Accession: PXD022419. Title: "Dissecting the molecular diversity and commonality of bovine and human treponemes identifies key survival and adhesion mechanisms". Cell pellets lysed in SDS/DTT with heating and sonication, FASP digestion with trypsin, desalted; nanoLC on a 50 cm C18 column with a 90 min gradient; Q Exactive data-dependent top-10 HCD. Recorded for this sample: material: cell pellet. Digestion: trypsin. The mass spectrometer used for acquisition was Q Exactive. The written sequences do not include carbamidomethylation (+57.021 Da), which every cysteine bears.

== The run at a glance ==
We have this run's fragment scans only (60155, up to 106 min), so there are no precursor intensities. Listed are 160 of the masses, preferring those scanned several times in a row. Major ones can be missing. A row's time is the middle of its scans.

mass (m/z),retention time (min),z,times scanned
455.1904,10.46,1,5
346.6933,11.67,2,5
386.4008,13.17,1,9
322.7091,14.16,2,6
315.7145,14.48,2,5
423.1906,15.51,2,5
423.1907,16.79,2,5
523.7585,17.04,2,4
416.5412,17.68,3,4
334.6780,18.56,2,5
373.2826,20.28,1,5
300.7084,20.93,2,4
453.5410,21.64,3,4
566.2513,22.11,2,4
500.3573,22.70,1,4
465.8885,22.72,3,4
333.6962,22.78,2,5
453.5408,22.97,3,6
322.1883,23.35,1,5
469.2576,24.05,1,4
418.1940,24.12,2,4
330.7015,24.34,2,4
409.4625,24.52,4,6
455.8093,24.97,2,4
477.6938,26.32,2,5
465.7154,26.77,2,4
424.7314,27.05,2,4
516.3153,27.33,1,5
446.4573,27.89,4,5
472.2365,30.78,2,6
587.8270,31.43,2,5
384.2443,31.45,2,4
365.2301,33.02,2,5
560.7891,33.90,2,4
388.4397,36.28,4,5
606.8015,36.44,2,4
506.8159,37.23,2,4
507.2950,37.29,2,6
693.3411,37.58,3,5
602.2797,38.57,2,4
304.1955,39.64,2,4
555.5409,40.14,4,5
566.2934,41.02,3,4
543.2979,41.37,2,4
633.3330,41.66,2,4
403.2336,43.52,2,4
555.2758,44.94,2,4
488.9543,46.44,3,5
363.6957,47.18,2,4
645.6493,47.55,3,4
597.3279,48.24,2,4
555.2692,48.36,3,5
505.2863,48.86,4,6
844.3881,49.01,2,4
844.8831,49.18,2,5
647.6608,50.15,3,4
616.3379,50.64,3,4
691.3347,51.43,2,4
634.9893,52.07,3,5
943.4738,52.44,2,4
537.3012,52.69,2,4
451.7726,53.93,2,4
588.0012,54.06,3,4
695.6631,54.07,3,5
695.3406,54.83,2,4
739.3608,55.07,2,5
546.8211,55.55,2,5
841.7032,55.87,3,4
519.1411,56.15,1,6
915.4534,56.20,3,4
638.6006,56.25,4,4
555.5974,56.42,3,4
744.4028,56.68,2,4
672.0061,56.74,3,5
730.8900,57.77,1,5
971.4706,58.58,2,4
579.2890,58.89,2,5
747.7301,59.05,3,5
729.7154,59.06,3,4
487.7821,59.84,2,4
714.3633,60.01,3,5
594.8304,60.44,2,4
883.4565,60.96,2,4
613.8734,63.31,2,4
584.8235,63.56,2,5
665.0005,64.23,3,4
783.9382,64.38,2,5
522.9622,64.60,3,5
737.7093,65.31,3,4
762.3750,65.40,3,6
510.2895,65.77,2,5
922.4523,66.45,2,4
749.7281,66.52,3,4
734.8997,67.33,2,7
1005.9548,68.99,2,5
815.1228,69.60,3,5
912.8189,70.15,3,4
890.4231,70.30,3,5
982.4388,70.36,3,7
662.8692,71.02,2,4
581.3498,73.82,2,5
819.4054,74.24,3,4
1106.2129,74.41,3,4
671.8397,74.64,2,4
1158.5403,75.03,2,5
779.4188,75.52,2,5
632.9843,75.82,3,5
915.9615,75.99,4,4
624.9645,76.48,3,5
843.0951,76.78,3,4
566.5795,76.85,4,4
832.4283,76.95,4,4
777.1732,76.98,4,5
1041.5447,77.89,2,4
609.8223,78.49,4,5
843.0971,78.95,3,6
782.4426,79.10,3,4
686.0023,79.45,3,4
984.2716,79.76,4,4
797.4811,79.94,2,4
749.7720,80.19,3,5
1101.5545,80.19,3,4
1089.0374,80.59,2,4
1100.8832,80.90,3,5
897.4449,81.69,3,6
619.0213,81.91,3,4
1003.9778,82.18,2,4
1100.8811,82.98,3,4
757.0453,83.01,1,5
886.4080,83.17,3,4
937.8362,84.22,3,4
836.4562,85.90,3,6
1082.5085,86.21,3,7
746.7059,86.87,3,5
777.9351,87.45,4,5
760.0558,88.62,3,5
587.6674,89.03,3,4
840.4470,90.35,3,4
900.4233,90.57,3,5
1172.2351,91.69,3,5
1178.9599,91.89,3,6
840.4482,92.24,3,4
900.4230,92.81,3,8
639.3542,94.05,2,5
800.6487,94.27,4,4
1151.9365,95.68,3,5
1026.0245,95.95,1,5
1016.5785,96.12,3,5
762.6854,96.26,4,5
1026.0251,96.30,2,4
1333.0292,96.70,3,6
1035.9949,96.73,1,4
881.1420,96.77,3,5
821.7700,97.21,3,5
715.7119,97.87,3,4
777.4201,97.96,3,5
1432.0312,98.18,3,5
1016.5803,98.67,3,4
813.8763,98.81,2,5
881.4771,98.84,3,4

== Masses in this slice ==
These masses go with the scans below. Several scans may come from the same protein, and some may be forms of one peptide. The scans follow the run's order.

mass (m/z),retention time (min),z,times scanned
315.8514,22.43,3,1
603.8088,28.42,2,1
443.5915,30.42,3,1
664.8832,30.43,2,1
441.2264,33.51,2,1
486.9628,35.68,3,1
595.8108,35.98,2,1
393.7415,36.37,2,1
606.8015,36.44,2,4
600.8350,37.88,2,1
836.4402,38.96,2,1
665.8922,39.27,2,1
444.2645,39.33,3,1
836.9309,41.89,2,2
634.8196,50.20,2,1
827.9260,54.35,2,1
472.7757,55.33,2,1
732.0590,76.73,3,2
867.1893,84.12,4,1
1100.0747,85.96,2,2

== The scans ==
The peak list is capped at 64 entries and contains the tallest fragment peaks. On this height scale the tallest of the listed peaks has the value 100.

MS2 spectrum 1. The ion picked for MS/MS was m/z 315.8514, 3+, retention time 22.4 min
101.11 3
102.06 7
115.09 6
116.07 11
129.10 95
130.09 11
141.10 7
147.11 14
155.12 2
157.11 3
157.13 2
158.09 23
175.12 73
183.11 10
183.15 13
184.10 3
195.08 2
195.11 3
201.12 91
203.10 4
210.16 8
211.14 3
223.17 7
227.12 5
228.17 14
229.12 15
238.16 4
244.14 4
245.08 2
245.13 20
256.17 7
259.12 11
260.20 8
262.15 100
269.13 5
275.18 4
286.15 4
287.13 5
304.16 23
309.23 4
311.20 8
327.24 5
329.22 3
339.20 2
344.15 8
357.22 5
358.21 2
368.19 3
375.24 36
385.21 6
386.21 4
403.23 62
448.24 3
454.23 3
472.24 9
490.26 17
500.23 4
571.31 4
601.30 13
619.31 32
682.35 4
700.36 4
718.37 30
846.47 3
Interpreted peaks: 175.12: y_1 +R, 262.15: y_2 +S, 375.24: y_3 +I, 490.26: y_4 +D, 619.31: y_5 +E, 718.37: y_6 +V, 846.47: y_7 +K, 228.17: b_2 +VK, 327.24: b_3 +V, 571.31: b_5 +ED, 157.11: y_1-H2O, 158.09: y_1-NH3, 244.14: y_2-H2O, 245.13: y_2-NH3, 357.22: y_3-H2O, 358.21: y_3-NH3, 601.30: y_5-H2O, 700.36: y_6-H2O, 210.16: b_2-H2O, 211.14: b_2-NH3, 309.23: b_3-H2O, 155.12: b_3-H2O^2, 183.11: internal IS-H2O, 201.12: internal IS, 229.12: internal VE, 245.08: internal ED, 344.15: internal VED, 472.24: internal KVED, 101.11: immonium K, 102.06: immonium E
Sequences that fit:
* VKVEDISR, probability 0.99
Source protein: Chemotaxis protein CheA (cheA, A0A0B7GWL2, Treponema phagedenis)

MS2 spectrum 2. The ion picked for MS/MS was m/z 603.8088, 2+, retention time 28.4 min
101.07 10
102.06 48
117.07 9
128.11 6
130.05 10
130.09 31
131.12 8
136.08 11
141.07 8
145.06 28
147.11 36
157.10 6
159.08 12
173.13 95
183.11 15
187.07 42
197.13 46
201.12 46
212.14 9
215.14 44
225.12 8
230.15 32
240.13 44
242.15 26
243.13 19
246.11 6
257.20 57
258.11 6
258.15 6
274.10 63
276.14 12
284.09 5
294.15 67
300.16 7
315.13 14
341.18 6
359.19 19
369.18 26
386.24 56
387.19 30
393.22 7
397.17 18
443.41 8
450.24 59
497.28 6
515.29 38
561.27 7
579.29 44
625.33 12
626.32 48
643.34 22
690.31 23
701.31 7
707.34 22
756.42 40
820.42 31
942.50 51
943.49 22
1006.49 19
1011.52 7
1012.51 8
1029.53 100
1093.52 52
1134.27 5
Interpreted peaks: 147.11: y_1 +K, 294.15: y_2 +M[+15.9949], 393.22: y_3 +V, 450.24: y_4 +G, 579.29: y_5 +E, 707.34: y_6 +Q, 820.42: y_7 +L, 1006.49: y_9 +GE, 1093.52: y_10 +S, 201.12: b_2 +IS, 258.15: b_3 +G, 387.19: b_4 +E, 130.09: y_1-NH3, 276.14: y_2-H2O, 386.24: y_4-CH4SO, 561.27: y_5-H2O, 643.34: y_6-CH4SO, 690.31: y_6-NH3, 756.42: y_7-CH4SO, 942.50: y_9-CH4SO, 1029.53: y_10-CH4SO, 183.11: b_2-H2O, 240.13: b_3-H2O, 369.18: b_4-H2O, 173.13: a_2, 230.15: a_3, 359.19: a_4, 117.07: internal SG-CO, 145.06: internal SG, 157.10: internal GV, 159.08: internal GE-CO, 187.07: internal GE, 215.14: internal EL-CO, 225.12: internal EL-H2O, 242.15: internal LQ, 243.13: internal EL, 258.11: internal QE, 274.10: internal SGE, 300.16: internal GEL, 315.13: internal QEG, 101.07: immonium Q, 102.06: immonium E
Sequences that fit:
* ISGELQEGVM[+15.9949]K, probability 0.99
Source protein: Chemotaxis protein CheA (cheA, A0A0B7GWL2, Treponema phagedenis)

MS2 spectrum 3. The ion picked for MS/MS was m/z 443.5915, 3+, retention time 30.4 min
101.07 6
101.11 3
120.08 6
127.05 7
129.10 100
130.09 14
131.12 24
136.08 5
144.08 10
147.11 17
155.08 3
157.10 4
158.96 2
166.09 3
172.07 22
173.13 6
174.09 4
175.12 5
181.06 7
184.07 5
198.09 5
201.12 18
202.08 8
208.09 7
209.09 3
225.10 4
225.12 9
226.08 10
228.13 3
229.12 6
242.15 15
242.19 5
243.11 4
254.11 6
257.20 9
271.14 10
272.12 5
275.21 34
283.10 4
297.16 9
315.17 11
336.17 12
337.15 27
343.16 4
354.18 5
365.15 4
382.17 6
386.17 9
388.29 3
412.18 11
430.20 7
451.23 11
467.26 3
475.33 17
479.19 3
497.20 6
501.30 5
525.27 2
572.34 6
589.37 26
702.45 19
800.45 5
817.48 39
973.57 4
Interpreted peaks: 147.11: y_1 +K, 275.21: y_2 +K, 388.29: y_3 +I, 475.33: y_4 +S, 589.37: y_5 +N, 702.45: y_6 +I, 817.48: y_7 +D, 973.57: y_9 +GV, 242.15: b_2 +IQ, 129.10: y_1-H2O, 130.09: y_1-NH3, 257.20: y_2-H2O, 572.34: y_5-NH3, 800.45: y_7-NH3, 225.12: b_2-NH3, 271.14: internal NGV, 272.12: internal GVD, 297.16: internal INS-H2O, 315.17: internal INS, 343.16: internal DIN, 386.17: internal NGVD, 430.20: internal DINS, 101.07: immonium Q, 101.11: immonium K
Sequences that fit:
* IQNGVDINSIKK, probability 0.99
Source protein: Chemotaxis protein CheA (cheA, A0A0B7GWL2, Treponema phagedenis)

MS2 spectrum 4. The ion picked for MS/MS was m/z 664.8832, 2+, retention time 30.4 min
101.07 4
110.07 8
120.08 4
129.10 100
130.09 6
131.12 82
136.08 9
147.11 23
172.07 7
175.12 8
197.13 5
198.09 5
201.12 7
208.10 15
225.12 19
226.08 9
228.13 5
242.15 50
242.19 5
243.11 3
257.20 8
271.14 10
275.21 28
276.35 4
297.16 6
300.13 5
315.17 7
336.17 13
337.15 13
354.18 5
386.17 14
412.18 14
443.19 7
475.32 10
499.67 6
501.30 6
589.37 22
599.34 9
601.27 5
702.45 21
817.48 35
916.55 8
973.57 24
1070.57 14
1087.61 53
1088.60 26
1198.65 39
The same neutral mass as scan 3, at another charge and at about the same time. Recurring here: that scan's b_2, y_1, y_2, y_4, y_5, y_6, y_7 and y_9.
Interpreted peaks: 147.11: y_1 +K, 275.21: y_2 +K, 475.32: y_4 +SI, 589.37: y_5 +N, 702.45: y_6 +I, 817.48: y_7 +D, 916.55: y_8 +V, 973.57: y_9 +G, 1087.61: y_10 +N, 242.15: b_2 +IQ, 129.10: y_1-H2O, 130.09: y_1-NH3, 257.20: y_2-H2O, 1198.65: y_11-NH3, 599.34: y_11-H2O^2, 225.12: b_2-NH3, 172.07: internal NG, 201.12: internal SI, 228.13: internal IN, 242.19: internal IK, 243.11: internal QN, 271.14: internal NGV, 297.16: internal INS-H2O, 300.13: internal QNG, 315.17: internal INS, 386.17: internal NGVD, 101.07: immonium Q
Sequences that fit:
* IQNGVDINSIKK, probability 0.99
Source protein: Chemotaxis protein CheA (cheA, A0A0B7GWL2, Treponema phagedenis)

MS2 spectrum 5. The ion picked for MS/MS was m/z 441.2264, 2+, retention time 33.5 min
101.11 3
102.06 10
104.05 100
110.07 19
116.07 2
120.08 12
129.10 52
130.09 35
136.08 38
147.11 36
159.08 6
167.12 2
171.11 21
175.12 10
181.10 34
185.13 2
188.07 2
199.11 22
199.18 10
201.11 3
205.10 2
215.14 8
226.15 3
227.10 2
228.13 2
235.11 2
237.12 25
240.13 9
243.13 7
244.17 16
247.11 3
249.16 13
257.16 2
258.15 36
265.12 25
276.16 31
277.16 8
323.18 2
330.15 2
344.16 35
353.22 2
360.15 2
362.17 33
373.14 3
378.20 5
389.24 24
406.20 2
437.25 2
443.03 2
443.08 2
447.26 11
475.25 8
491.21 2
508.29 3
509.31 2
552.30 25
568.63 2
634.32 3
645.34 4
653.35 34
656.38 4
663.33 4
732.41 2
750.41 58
Interpreted peaks: 147.11: y_1 +K, 276.16: y_2 +E, 389.24: y_3 +L, 552.30: y_4 +Y, 653.35: y_5 +T, 750.41: y_6 +P, 330.15: b_3 +MPT, 129.10: y_1-H2O, 130.09: y_1-NH3, 258.15: y_2-H2O, 201.11: a_2, 171.11: internal PT-CO, 181.10: internal PT-H2O, 199.11: internal PT, 215.14: internal LE-CO, 237.12: internal TY-CO, 243.13: internal LE, 247.11: internal TY-H2O, 249.16: internal YL-CO, 265.12: internal TY, 277.16: internal YL, 344.16: internal PTY-H2O, 362.17: internal PTY, 378.20: internal TYL, 406.20: internal YLE, 475.25: internal PTYL, 101.11: immonium K, 102.06: immonium E, 104.05: immonium M, 136.08: immonium Y
Sequences that fit:
* MPTYLEK, probability 0.99
Source protein: Chemotaxis protein CheA (cheA, A0A0B7GWL2, Treponema phagedenis)

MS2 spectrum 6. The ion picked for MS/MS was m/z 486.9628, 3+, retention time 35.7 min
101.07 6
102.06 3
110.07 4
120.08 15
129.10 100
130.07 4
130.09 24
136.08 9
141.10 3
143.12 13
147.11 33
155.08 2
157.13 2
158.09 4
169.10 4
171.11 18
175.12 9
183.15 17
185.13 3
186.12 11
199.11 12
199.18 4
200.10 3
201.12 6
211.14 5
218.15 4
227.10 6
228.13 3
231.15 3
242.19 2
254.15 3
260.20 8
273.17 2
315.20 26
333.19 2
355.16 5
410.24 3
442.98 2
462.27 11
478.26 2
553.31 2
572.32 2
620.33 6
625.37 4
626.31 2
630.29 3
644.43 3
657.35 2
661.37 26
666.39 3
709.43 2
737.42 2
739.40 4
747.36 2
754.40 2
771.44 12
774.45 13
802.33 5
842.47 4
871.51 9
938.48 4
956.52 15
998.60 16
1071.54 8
Interpreted peaks: 147.11: y_1 +K, 260.20: y_2 +L, 644.43: y_6, 998.60: y_9 +PEQ, 333.19: b_3 +KFG, 231.15: b_4^2 +K, 129.10: y_1-H2O, 130.09: y_1-NH3, 242.19: y_2-H2O, 158.09: b_3-H2O^2, 478.26: b_9-H2O^2, 355.16: internal PEQ, 101.07: immonium Q, 102.06: immonium E, 120.08: immonium F
Sequences that fit:
* KFGKPEQGTLLLK, probability 0.90
Source protein: Chemotaxis protein CheA (cheA, A0A0B7GWL2, Treponema phagedenis)
Likely interfering peptide: TPIAQFPAK/2 at m/z 486.78, with 199.11: b_2, 218.15: y_2, 315.20: y_3, 462.27: y_4, 661.37: y_6, 774.45: y_7, 871.51: y_8

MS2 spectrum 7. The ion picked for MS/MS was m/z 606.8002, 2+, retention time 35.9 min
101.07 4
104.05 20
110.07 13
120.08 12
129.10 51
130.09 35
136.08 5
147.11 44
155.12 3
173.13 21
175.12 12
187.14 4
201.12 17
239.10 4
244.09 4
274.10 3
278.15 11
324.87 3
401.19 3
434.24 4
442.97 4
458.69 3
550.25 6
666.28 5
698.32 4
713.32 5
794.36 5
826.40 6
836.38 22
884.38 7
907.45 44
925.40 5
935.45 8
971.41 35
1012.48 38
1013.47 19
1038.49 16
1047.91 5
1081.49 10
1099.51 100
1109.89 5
Against scan 2, the neutral mass is about 5.98 Da heavier. Shared peaks include scan 2's b_2 and y_1. Moved by the same mass: scan 2's y_6 to 713.32, y_9 to 1012.48, y_10 to 1099.51.
Interpreted peaks: 147.11: y_1 +K, 278.15: y_2 +M, 434.24: y_4 +GV, 713.32: y_6 +QE[+21.9819], 1012.48: y_9 +GEL, 1099.51: y_10 +S, 550.25: y_10^2, 201.12: b_2 +IS, 836.38: b_8, 935.45: b_9 +V, 129.10: y_1-H2O, 130.09: y_1-NH3, 173.13: a_2, 907.45: a_9, 274.10: internal SGE, 101.07: immonium Q, 104.05: immonium M
Sequences that fit:
* ISGELQEGVMK with a sodium ion in place of a proton (+21.982 Da); the site is not settled, probability 0.90
Source protein: Chemotaxis protein CheA (cheA, A0A0B7GWL2, Treponema phagedenis)

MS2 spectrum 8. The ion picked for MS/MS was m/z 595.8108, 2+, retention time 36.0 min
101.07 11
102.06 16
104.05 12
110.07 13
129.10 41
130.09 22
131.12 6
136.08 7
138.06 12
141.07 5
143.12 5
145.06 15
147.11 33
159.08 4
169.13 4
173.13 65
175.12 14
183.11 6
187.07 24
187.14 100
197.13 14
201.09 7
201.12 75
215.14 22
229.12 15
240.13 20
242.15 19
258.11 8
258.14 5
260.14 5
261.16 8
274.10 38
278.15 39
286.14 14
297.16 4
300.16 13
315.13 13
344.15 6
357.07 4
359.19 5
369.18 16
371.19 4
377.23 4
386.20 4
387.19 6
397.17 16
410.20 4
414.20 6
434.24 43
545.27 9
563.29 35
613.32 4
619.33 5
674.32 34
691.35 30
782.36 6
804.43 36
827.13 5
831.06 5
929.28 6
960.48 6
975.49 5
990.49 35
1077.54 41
Compared with scan 2, this peptide measures about 16.00 Da lighter. The peaks in common include that scan's b_2, b_3, b_4 and y_1. Shifted by that mass: that scan's y_2 to 278.15, y_3 to 377.23, y_4 to 434.24, y_5 to 563.29, y_6 to 691.35.
Interpreted peaks: 147.11: y_1 +K, 278.15: y_2 +M, 377.23: y_3 +V, 434.24: y_4 +G, 563.29: y_5 +E, 691.35: y_6 +Q, 804.43: y_7 +L, 990.49: y_9 +GE, 1077.54: y_10 +S, 201.12: b_2 +IS, 258.14: b_3 +G, 387.19: b_4 +E, 129.10: y_1-H2O, 130.09: y_1-NH3, 260.14: y_2-H2O, 545.27: y_5-H2O, 674.32: y_6-NH3, 183.11: b_2-H2O, 240.13: b_3-H2O, 369.18: b_4-H2O, 173.13: a_2, 359.19: a_4, 145.06: internal SG, 159.08: internal GE-CO, 187.07: internal GE, 242.15: internal LQ, 258.11: internal QE, 274.10: internal SGE, 286.14: internal EGV, 300.16: internal GEL, 315.13: internal QEG, 371.19: internal ELQ, 414.20: internal QEGV, 101.07: immonium Q, 102.06: immonium E, 104.05: immonium M
Sequences that fit:
* ISGELQEGVMK, probability 0.99
Source protein: Chemotaxis protein CheA (cheA, A0A0B7GWL2, Treponema phagedenis)

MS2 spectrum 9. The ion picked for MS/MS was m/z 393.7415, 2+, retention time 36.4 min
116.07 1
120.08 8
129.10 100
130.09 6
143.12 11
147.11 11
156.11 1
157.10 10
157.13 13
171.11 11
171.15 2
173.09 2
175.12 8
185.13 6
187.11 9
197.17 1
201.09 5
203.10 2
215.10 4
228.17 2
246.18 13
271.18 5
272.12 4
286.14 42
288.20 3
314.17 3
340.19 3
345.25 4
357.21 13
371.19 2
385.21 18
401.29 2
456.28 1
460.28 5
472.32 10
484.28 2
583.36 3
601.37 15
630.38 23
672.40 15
Interpreted peaks: 147.11: y_1 +K, 246.18: y_2 +V, 345.25: y_3 +V, 460.28: y_4 +D, 630.38: y_6 +GL, 157.10: b_2 +GV, 130.09: y_1-NH3, 228.17: y_2-H2O, 129.10: a_2, 143.12: internal GL-CO, 171.11: internal GL, 187.11: internal DV-CO, 215.10: internal DV, 286.14: internal GLD
Sequences that fit:
* GVGLDVVK, probability 0.99
Source protein: Chemotaxis protein CheA (cheA, A0A0B7GWL2, Treponema phagedenis)
Likely interfering peptide: LAEAILR/2 at m/z 393.25, with 175.12: y_1, 185.13: b_2, 288.20: y_2, 314.17: b_3, 385.21: b_4, 401.29: y_3, 472.32: y_4, 601.37: y_5, 672.40: y_6

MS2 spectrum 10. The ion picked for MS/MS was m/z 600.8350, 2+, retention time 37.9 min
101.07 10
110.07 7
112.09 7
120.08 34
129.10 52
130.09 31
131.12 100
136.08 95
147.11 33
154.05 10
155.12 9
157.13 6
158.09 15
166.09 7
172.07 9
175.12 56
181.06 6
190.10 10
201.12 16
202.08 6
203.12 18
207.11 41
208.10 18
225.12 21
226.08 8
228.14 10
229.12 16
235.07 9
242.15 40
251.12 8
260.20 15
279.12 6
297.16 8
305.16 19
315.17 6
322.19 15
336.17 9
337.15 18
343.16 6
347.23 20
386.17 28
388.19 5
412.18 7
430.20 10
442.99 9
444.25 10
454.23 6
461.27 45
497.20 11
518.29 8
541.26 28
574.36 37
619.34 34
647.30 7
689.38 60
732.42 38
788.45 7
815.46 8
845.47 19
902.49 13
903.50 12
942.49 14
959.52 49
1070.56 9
Relative to scan 4, this peptide measures about 128.10 Da lighter. The peaks in common include that scan's b_2 and y_1. Shifted by that mass: scan 4's y_4 to 347.23 (y_3 here), y_5 to 461.27 (y_4 here), y_6 to 574.36 (y_5 here), y_7 to 689.38 (y_6 here), y_8 to 788.45 (y_7 here).
Interpreted peaks: 147.11: y_1 +K, 260.20: y_2 +I, 347.23: y_3 +S, 461.27: y_4 +N, 574.36: y_5 +I, 689.38: y_6 +D, 788.45: y_7 +V, 845.47: y_8 +G, 959.52: y_9 +N, 242.15: b_2 +IQ, 129.10: y_1-H2O, 130.09: y_1-NH3, 444.25: y_4-NH3, 942.49: y_9-NH3, 1070.56: y_10-NH3, 225.12: b_2-NH3, 297.16: internal INS-H2O, 315.17: internal INS, 343.16: internal DIN, 386.17: internal NGVD, 430.20: internal DINS, 101.07: immonium Q
Sequences that fit:
* IQNGVDINSIK, probability 0.99
Source protein: Chemotaxis protein CheA (cheA, A0A0B7GWL2, Treponema phagedenis)

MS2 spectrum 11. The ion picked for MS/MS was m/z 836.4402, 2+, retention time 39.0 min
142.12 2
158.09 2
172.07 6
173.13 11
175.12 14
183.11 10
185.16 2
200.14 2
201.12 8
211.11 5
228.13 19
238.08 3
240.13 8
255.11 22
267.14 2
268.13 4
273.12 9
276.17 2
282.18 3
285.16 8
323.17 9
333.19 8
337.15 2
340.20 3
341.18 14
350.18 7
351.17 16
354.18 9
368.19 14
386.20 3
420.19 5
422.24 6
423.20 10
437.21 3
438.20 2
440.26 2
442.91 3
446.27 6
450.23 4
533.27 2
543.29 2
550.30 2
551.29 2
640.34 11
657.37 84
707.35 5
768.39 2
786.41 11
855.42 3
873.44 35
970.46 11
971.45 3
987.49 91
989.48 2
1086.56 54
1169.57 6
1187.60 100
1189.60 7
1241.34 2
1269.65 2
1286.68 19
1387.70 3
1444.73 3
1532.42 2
Interpreted peaks: 175.12: y_1 +R, 276.17: y_2 +T, 333.19: y_3 +G, 446.27: y_4 +L, 657.37: y_6 +PN, 786.41: y_7 +E, 873.44: y_8 +S, 987.49: y_9 +N, 1086.56: y_10 +V, 1187.60: y_11 +T, 1286.68: y_12 +V, 1444.73: y_14 +GT, 228.13: b_2 +LN, 285.16: b_3 +G, 386.20: b_4 +T, 158.09: y_1-NH3, 543.29: y_5-NH3, 640.34: y_6-NH3, 768.39: y_7-H2O, 855.42: y_8-H2O, 970.46: y_9-NH3, 1269.65: y_12-NH3, 211.11: b_2-NH3, 267.14: b_3-H2O, 268.13: b_3-NH3, 368.19: b_4-H2O, 200.14: a_2, 172.07: internal NG, 173.13: internal TV-CO, 183.11: internal TV-H2O, 201.12: internal TV, 255.11: internal NGT-H2O, 273.12: internal NGT
Sequences that fit:
* LNGTVTVNSEPNLGTR, probability 0.99
Source protein: Chemotaxis protein CheA (cheA, A0A0B7GWL2, Treponema phagedenis)

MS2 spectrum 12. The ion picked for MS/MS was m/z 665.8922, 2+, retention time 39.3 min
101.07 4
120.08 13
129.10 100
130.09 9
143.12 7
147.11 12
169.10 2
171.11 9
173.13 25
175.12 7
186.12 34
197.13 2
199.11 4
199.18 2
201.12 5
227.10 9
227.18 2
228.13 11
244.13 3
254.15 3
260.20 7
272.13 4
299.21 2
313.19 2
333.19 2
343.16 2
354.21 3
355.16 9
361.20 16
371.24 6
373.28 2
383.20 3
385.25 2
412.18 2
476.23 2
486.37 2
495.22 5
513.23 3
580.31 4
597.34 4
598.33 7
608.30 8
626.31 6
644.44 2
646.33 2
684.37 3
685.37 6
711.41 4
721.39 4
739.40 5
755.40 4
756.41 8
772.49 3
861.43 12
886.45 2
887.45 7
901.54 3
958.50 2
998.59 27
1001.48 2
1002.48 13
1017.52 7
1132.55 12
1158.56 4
Compared with scan 6, this peptide measures about 128.10 Da lighter. Shared peaks include scan 6's y_1, y_2, y_6 and y_9.
Interpreted peaks: 147.11: y_1 +K, 260.20: y_2 +L, 373.28: y_3 +L, 486.37: y_4 +L, 644.44: y_6 +GT, 772.49: y_7 +Q, 901.54: y_8 +E, 998.59: y_9 +P, 333.19: b_3 +FGK, 958.50: b_9, 129.10: y_1-H2O, 130.09: y_1-NH3, 120.08: immonium F
Sequences that fit:
* FGKPEQGTLLLK, probability 0.99
Source protein: Chemotaxis protein CheA (cheA, A0A0B7GWL2, Treponema phagedenis)
Likely interfering peptide: VAGVDMASPEPVR/2 at m/z 664.34, with 171.11: b_2, 175.12: y_1, 228.13: b_3, 371.24: y_3, 597.34: y_5, 886.45: y_8, 1001.48: y_9

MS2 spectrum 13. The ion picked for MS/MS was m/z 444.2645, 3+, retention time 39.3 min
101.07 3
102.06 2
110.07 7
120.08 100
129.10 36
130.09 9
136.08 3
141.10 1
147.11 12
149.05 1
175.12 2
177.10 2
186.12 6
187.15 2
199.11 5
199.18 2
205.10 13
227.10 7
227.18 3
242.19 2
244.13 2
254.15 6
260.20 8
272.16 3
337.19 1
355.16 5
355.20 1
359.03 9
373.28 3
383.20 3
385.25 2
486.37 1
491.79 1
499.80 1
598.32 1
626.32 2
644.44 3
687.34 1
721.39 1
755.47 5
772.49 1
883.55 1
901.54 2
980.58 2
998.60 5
The same neutral mass as scan 12, in a different charge state and at about the same time. Recurring here: scan 12's y_1, y_2, y_3, y_4, y_6, y_7, y_8 and y_9.
Interpreted peaks: 147.11: y_1 +K, 260.20: y_2 +L, 373.28: y_3 +L, 187.15: y_3^2, 486.37: y_4 +L, 644.44: y_6 +GT, 772.49: y_7 +Q, 901.54: y_8 +E, 998.60: y_9 +P, 499.80: y_9^2, 205.10: b_2 +FG, 687.34: b_6, 129.10: y_1-H2O, 130.09: y_1-NH3, 242.19: y_2-H2O, 755.47: y_7-NH3, 980.58: y_9-H2O, 177.10: a_2, 186.12: internal GK, 199.11: internal PE-CO, 199.18: internal LL-CO, 227.10: internal PE, 227.18: internal LL, 254.15: internal GTL-H2O, 272.16: internal GTL, 337.19: internal KPE-H2O, 355.16: internal PEQ, 355.20: internal KPE, 385.25: internal GTLL, 626.32: internal PEQGTL, 101.07: immonium Q, 102.06: immonium E, 120.08: immonium F
Sequences that fit:
* FGKPEQGTLLLK, probability 0.99
Source protein: Chemotaxis protein CheA (cheA, A0A0B7GWL2, Treponema phagedenis)

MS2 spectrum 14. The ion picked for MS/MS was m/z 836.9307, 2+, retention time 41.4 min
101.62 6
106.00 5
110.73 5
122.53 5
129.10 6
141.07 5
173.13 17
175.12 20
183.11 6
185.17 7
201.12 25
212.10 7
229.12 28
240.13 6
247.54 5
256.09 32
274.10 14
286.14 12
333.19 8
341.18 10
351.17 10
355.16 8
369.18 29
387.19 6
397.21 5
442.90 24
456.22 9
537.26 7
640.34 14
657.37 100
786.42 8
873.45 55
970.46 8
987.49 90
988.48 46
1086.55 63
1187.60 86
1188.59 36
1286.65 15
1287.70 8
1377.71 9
Compared with scan 11, the neutral mass is about 0.98 Da heavier. The peaks in common include that scan's y_3, y_6, y_7, y_8, y_9, y_10, y_11 and y_12. Moved by the same mass: scan 11's b_2 to 229.12, b_3 to 286.14, b_4 to 387.19.
Interpreted peaks: 175.12: y_1 +R, 333.19: y_3 +GT, 657.37: y_6 +PNL, 786.42: y_7 +E, 873.45: y_8 +S, 987.49: y_9 +N, 1086.55: y_10 +V, 1187.60: y_11 +T, 1286.65: y_12 +V, 229.12: b_2 +LN[+0.9840], 286.14: b_3 +G, 387.19: b_4 +T, 640.34: y_6-NH3, 970.46: y_9-NH3, 369.18: b_4-H2O, 201.12: a_2, 212.10: internal PN, 256.09: internal N[+0.9840]GT-H2O, 274.10: internal N[+0.9840]GT
Sequences that fit:
* LN[+0.9840]GTVTVNSEPNLGTR, probability 0.98
Source protein: Chemotaxis protein CheA (cheA, A0A0B7GWL2, Treponema phagedenis)

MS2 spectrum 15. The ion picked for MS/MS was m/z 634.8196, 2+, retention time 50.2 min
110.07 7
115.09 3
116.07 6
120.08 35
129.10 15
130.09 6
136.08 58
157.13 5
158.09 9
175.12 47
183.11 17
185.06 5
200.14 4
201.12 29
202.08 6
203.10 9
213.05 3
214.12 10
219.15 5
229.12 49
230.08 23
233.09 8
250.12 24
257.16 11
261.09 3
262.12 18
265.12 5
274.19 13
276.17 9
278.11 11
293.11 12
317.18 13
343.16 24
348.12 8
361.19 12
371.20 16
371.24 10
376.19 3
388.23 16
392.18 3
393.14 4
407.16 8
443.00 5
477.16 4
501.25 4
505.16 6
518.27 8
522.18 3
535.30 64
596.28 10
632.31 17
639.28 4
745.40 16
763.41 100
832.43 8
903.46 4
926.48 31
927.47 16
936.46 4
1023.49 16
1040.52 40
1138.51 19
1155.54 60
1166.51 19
Interpreted peaks: 175.12: y_1 +R, 274.19: y_2 +V, 388.23: y_3 +N, 535.30: y_4 +F, 763.41: y_6 +EV, 926.48: y_7 +Y, 1040.52: y_8 +N, 1155.54: y_9 +D, 229.12: b_2 +ID, 343.16: b_3 +N, 158.09: y_1-NH3, 257.16: y_2-NH3, 371.20: y_3-NH3, 518.27: y_4-NH3, 745.40: y_6-H2O, 1023.49: y_8-NH3, 1138.51: y_9-NH3, 201.12: a_2, 202.08: internal DN-CO, 214.12: internal NV, 230.08: internal DN, 250.12: internal NY-CO, 262.12: internal FN, 265.12: internal YE-CO, 278.11: internal NY, 293.11: internal YE, 361.19: internal VFN, 376.19: internal EVF, 392.18: internal YEV, 393.14: internal DNY, 407.16: internal NYE, 522.18: internal DNYE, 120.08: immonium F, 136.08: immonium Y
Sequences that fit:
* IDNYEVFNVR, probability 0.99
Source protein: Chemotaxis protein CheA (cheA, A0A0B7GWL2, Treponema phagedenis)

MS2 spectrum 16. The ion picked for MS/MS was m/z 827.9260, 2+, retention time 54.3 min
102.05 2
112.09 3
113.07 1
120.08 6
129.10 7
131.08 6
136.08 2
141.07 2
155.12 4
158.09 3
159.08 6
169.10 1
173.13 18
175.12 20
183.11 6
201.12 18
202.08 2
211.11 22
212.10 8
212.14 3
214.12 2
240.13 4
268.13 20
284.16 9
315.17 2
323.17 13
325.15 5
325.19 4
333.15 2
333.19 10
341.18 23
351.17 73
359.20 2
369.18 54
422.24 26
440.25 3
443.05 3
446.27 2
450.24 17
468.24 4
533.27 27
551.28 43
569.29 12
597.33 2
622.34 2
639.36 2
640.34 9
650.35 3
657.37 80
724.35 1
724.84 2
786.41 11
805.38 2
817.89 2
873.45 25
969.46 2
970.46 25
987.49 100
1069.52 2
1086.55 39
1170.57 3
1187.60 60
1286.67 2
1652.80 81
Against scan 11, the neutral mass is about 17.03 Da lighter. Shared peaks include that scan's y_4, y_6, y_7, y_8, y_9, y_10, y_11 and y_12. Shifted by that mass: that scan's b_2 to 211.11, b_3 to 268.13, b_4 to 369.18.
Interpreted peaks: 175.12: y_1 +R, 333.19: y_3 +GT, 446.27: y_4 +L, 657.37: y_6 +PN, 786.41: y_7 +E, 873.45: y_8 +S, 987.49: y_9 +N, 1086.55: y_10 +V, 1187.60: y_11 +T, 1286.67: y_12 +V, 211.11: b_2 +LN[-17.0265], 268.13: b_3 +G, 369.18: b_4 +T, 468.24: b_5 +V, 569.29: b_6 +T, 158.09: y_1-NH3, 639.36: y_6-H2O, 640.34: y_6-NH3, 970.46: y_9-NH3, 1069.52: y_10-NH3, 1170.57: y_11-NH3, 351.17: b_4-H2O, 450.24: b_5-H2O, 551.28: b_6-H2O, 650.35: b_7-H2O, 183.11: a_2, 240.13: a_3, 341.18: a_4, 440.25: a_5, 131.08: internal GT-CO, 141.07: internal GT-H2O, 159.08: internal GT, 173.13: internal TV-CO, 201.12: internal TV, 202.08: internal NS, 212.10: internal PN, 214.12: internal VN, 315.17: internal TVN, 325.19: internal PNL, 102.05: immonium E, 112.09: immonium R-NH3
Sequences that fit:
* LN[-17.0265]GTVTVNSEPNLGTR, probability 0.75
Source protein: Chemotaxis protein CheA (cheA, A0A0B7GWL2, Treponema phagedenis), if the peptide is right

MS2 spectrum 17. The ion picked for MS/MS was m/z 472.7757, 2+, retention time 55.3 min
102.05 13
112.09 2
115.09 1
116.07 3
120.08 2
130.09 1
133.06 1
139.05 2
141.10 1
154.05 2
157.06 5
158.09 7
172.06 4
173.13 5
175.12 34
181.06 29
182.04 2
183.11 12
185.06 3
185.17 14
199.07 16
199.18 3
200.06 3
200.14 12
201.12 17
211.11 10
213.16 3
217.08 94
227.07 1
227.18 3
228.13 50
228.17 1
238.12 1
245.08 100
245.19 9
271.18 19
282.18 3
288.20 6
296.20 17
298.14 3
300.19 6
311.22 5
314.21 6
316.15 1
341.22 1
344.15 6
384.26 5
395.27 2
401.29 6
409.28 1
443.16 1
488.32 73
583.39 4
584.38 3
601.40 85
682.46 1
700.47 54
Interpreted peaks: 175.12: y_1 +R, 288.20: y_2 +L, 401.29: y_3 +L, 488.32: y_4 +S, 601.40: y_5 +I, 700.47: y_6 +V, 245.08: b_2 +DE, 344.15: b_3 +V, 158.09: y_1-NH3, 271.18: y_2-NH3, 384.26: y_3-NH3, 583.39: y_5-H2O, 584.38: y_5-NH3, 227.07: b_2-H2O, 217.08: a_2, 316.15: a_3, 173.13: internal IS-CO, 183.11: internal IS-H2O, 185.17: internal VI-CO, 199.18: internal LL-CO, 201.12: internal IS, 213.16: internal VI, 227.18: internal LL, 282.18: internal VIS-H2O, 296.20: internal ISL-H2O, 300.19: internal VIS, 314.21: internal ISL, 102.05: immonium E, 112.09: immonium R-NH3
Sequences that fit:
* DEVISLLR, probability 0.99
Source protein: Chemotaxis protein CheA (cheA, A0A0B7GWL2, Treponema phagedenis)

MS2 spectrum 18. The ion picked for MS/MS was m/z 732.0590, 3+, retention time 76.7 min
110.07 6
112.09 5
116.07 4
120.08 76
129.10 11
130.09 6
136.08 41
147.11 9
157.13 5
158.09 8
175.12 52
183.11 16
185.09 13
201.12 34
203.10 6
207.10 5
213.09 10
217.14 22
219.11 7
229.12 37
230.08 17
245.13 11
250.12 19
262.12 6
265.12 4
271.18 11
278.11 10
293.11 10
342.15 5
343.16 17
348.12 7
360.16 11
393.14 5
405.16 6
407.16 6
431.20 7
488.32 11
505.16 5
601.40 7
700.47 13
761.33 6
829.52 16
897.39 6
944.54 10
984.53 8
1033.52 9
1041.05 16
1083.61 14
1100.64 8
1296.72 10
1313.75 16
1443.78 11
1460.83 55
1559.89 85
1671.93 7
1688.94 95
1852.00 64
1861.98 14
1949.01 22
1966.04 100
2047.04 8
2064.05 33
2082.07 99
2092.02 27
Compared with scan 15, this peptide measures about 925.53 Da heavier. The peaks in common include that scan's b_2, b_3 and y_1. Moved by the same mass: scan 15's y_3 to 1313.75 (y_11 here), y_4 to 1460.83 (y_12 here), y_6 to 1688.94 (y_14 here), y_7 to 1852.00 (y_15 here), y_8 to 1966.04 (y_16 here).
Interpreted peaks: 175.12: y_1 +R, 488.32: y_4 +SLL, 601.40: y_5 +I, 700.47: y_6 +V, 829.52: y_7 +E, 944.54: y_8 +D, 1100.64: y_9 +R, 1313.75: y_11 +NV, 1460.83: y_12 +F, 1559.89: y_13 +V, 1688.94: y_14 +E, 1852.00: y_15 +Y, 1966.04: y_16 +N, 1041.05: y_17^2 +D, 229.12: b_2 +ID, 343.16: b_3 +N, 158.09: y_1-NH3, 271.18: y_2-NH3, 1083.61: y_9-NH3, 1296.72: y_11-NH3, 1949.01: y_16-NH3, 2064.05: y_17-NH3, 201.12: a_2, 230.08: internal DN, 250.12: internal NY-CO, 262.12: internal FN, 265.12: internal YE-CO, 278.11: internal NY, 293.11: internal YE, 393.14: internal DNY, 407.16: internal NYE, 112.09: immonium R-NH3, 120.08: immonium F, 136.08: immonium Y
Sequences that fit:
* IDNYEVFNVRDEVISLLR, probability 0.99
Source protein: Chemotaxis protein CheA (cheA, A0A0B7GWL2, Treponema phagedenis)

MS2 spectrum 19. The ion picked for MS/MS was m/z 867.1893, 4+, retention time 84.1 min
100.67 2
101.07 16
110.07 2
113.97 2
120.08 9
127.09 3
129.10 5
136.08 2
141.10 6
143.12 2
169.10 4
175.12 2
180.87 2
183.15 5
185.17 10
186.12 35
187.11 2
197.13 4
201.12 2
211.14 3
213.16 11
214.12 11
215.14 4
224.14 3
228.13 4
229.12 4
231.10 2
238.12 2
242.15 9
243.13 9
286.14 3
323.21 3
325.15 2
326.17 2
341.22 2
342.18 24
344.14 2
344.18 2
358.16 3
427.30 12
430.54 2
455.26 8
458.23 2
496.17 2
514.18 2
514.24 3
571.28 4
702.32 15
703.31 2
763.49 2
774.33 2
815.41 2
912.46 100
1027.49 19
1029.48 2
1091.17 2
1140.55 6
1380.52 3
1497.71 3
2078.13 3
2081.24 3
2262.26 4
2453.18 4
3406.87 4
Interpreted peaks: 175.12: y_1 +R, 571.28: y_4 +HCV, 286.14: y_4^2, 702.32: y_5 +M, 815.41: y_6 +I, 912.46: y_7 +P, 1027.49: y_8 +D, 514.24: y_8^2, 1140.55: y_9 +L, 1497.71: y_12 +EDL, 214.12: b_2 +NV, 342.18: b_3 +Q, 455.26: b_4 +L, 325.15: b_3-NH3, 186.12: a_2, 169.10: internal SV-H2O, 183.15: internal PI-CO, 185.17: internal LV-CO, 187.11: internal SV, 201.12: internal LD-CO, 211.14: internal PI, 213.16: internal LV, 215.14: internal IE-CO, 228.13: internal VQ, 229.12: internal LD, 231.10: internal TE, 242.15: internal QL, 243.13: internal IE, 326.17: internal LDP, 341.22: internal VQL, 344.18: internal TEL, 358.16: internal ELD, 101.07: immonium Q, 110.07: immonium H
Sequences that fit:
* NVQLVIEGEDTELDKSVVEDLLDPIMHCVR, probability 0.90
Source protein: Chemotaxis protein CheA (cheA, A0A0B7GWL2, Treponema phagedenis)

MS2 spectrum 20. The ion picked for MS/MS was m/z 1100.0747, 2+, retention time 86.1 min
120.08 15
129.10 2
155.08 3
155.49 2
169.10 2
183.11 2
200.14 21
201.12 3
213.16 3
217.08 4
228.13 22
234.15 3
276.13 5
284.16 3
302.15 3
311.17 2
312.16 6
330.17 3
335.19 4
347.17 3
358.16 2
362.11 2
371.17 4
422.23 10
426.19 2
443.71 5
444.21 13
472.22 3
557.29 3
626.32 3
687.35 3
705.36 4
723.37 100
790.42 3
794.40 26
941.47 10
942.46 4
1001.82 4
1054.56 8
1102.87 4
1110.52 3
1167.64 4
Interpreted peaks: 234.15: y_2 +SK, 335.19: y_3 +T, 422.23: y_4 +S, 626.32: y_6 +GF, 723.37: y_7 +P, 794.40: y_8 +A, 941.47: y_9 +F, 1054.56: y_10 +I, 1167.64: y_11 +L, 228.13: b_2 +NL, 444.21: b_4 +TD, 557.29: b_5 +I, 129.10: y_1-H2O, 705.36: y_7-H2O, 311.17: b_3-H2O, 312.16: b_3-NH3, 426.19: b_4-H2O, 200.14: a_2, 155.08: internal PG, 169.10: internal AP, 217.08: internal TD, 276.13: internal FQ, 302.15: internal PGF, 330.17: internal LTD, 347.17: internal AFQ, 120.08: immonium F
Sequences that fit:
* NLTDIEAFQLIFAPGFSTSK, probability 0.99
Source protein: Chemotaxis protein CheA (cheA, A0A0B7GWL2, Treponema phagedenis)

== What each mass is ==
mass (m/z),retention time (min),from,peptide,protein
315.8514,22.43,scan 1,VKVEDISR,cheA
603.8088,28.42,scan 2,ISGELQEGVM[+15.9949]K,cheA
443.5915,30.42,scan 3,IQNGVDINSIKK,cheA
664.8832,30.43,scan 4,IQNGVDINSIKK,cheA
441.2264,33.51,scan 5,MPTYLEK,cheA
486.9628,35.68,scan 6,KFGKPEQGTLLLK,cheA
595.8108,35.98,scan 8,ISGELQEGVMK,cheA
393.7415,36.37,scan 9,GVGLDVVK,cheA
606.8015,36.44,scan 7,ISGELQEGVMK + a sodium ion in place of a proton (+21.982 Da) (site open),cheA
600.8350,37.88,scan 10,IQNGVDINSIK,cheA
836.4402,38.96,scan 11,LNGTVTVNSEPNLGTR,cheA
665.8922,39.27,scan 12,FGKPEQGTLLLK,cheA
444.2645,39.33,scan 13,FGKPEQGTLLLK,cheA
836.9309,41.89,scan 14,LN[+0.9840]GTVTVNSEPNLGTR,cheA
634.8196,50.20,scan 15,IDNYEVFNVR,cheA
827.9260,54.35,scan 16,LN[-17.0265]GTVTVNSEPNLGTR (uncertain),"cheA, if the peptide is right"
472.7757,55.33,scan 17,DEVISLLR,cheA
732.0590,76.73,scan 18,IDNYEVFNVRDEVISLLR,cheA
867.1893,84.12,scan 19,NVQLVIEGEDTELDKSVVEDLLDPIMHCVR,cheA
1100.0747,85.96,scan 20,NLTDIEAFQLIFAPGFSTSK,cheA

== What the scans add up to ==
- Scans 1, 2, 3, 4, 5, 6, 7, 8, 9, 10, 11, 12, 13, 14, 15, 17, 18, 19 and 20: 14 peptides of Chemotaxis protein CheA (cheA, A0A0B7GWL2, Treponema phagedenis). These scans cover residues 386-404, 441-451, 478-507, 522-534, 573-592, 601-608, 614-629 and 666-691 of its 789 residues. Scan 16 may belong here too.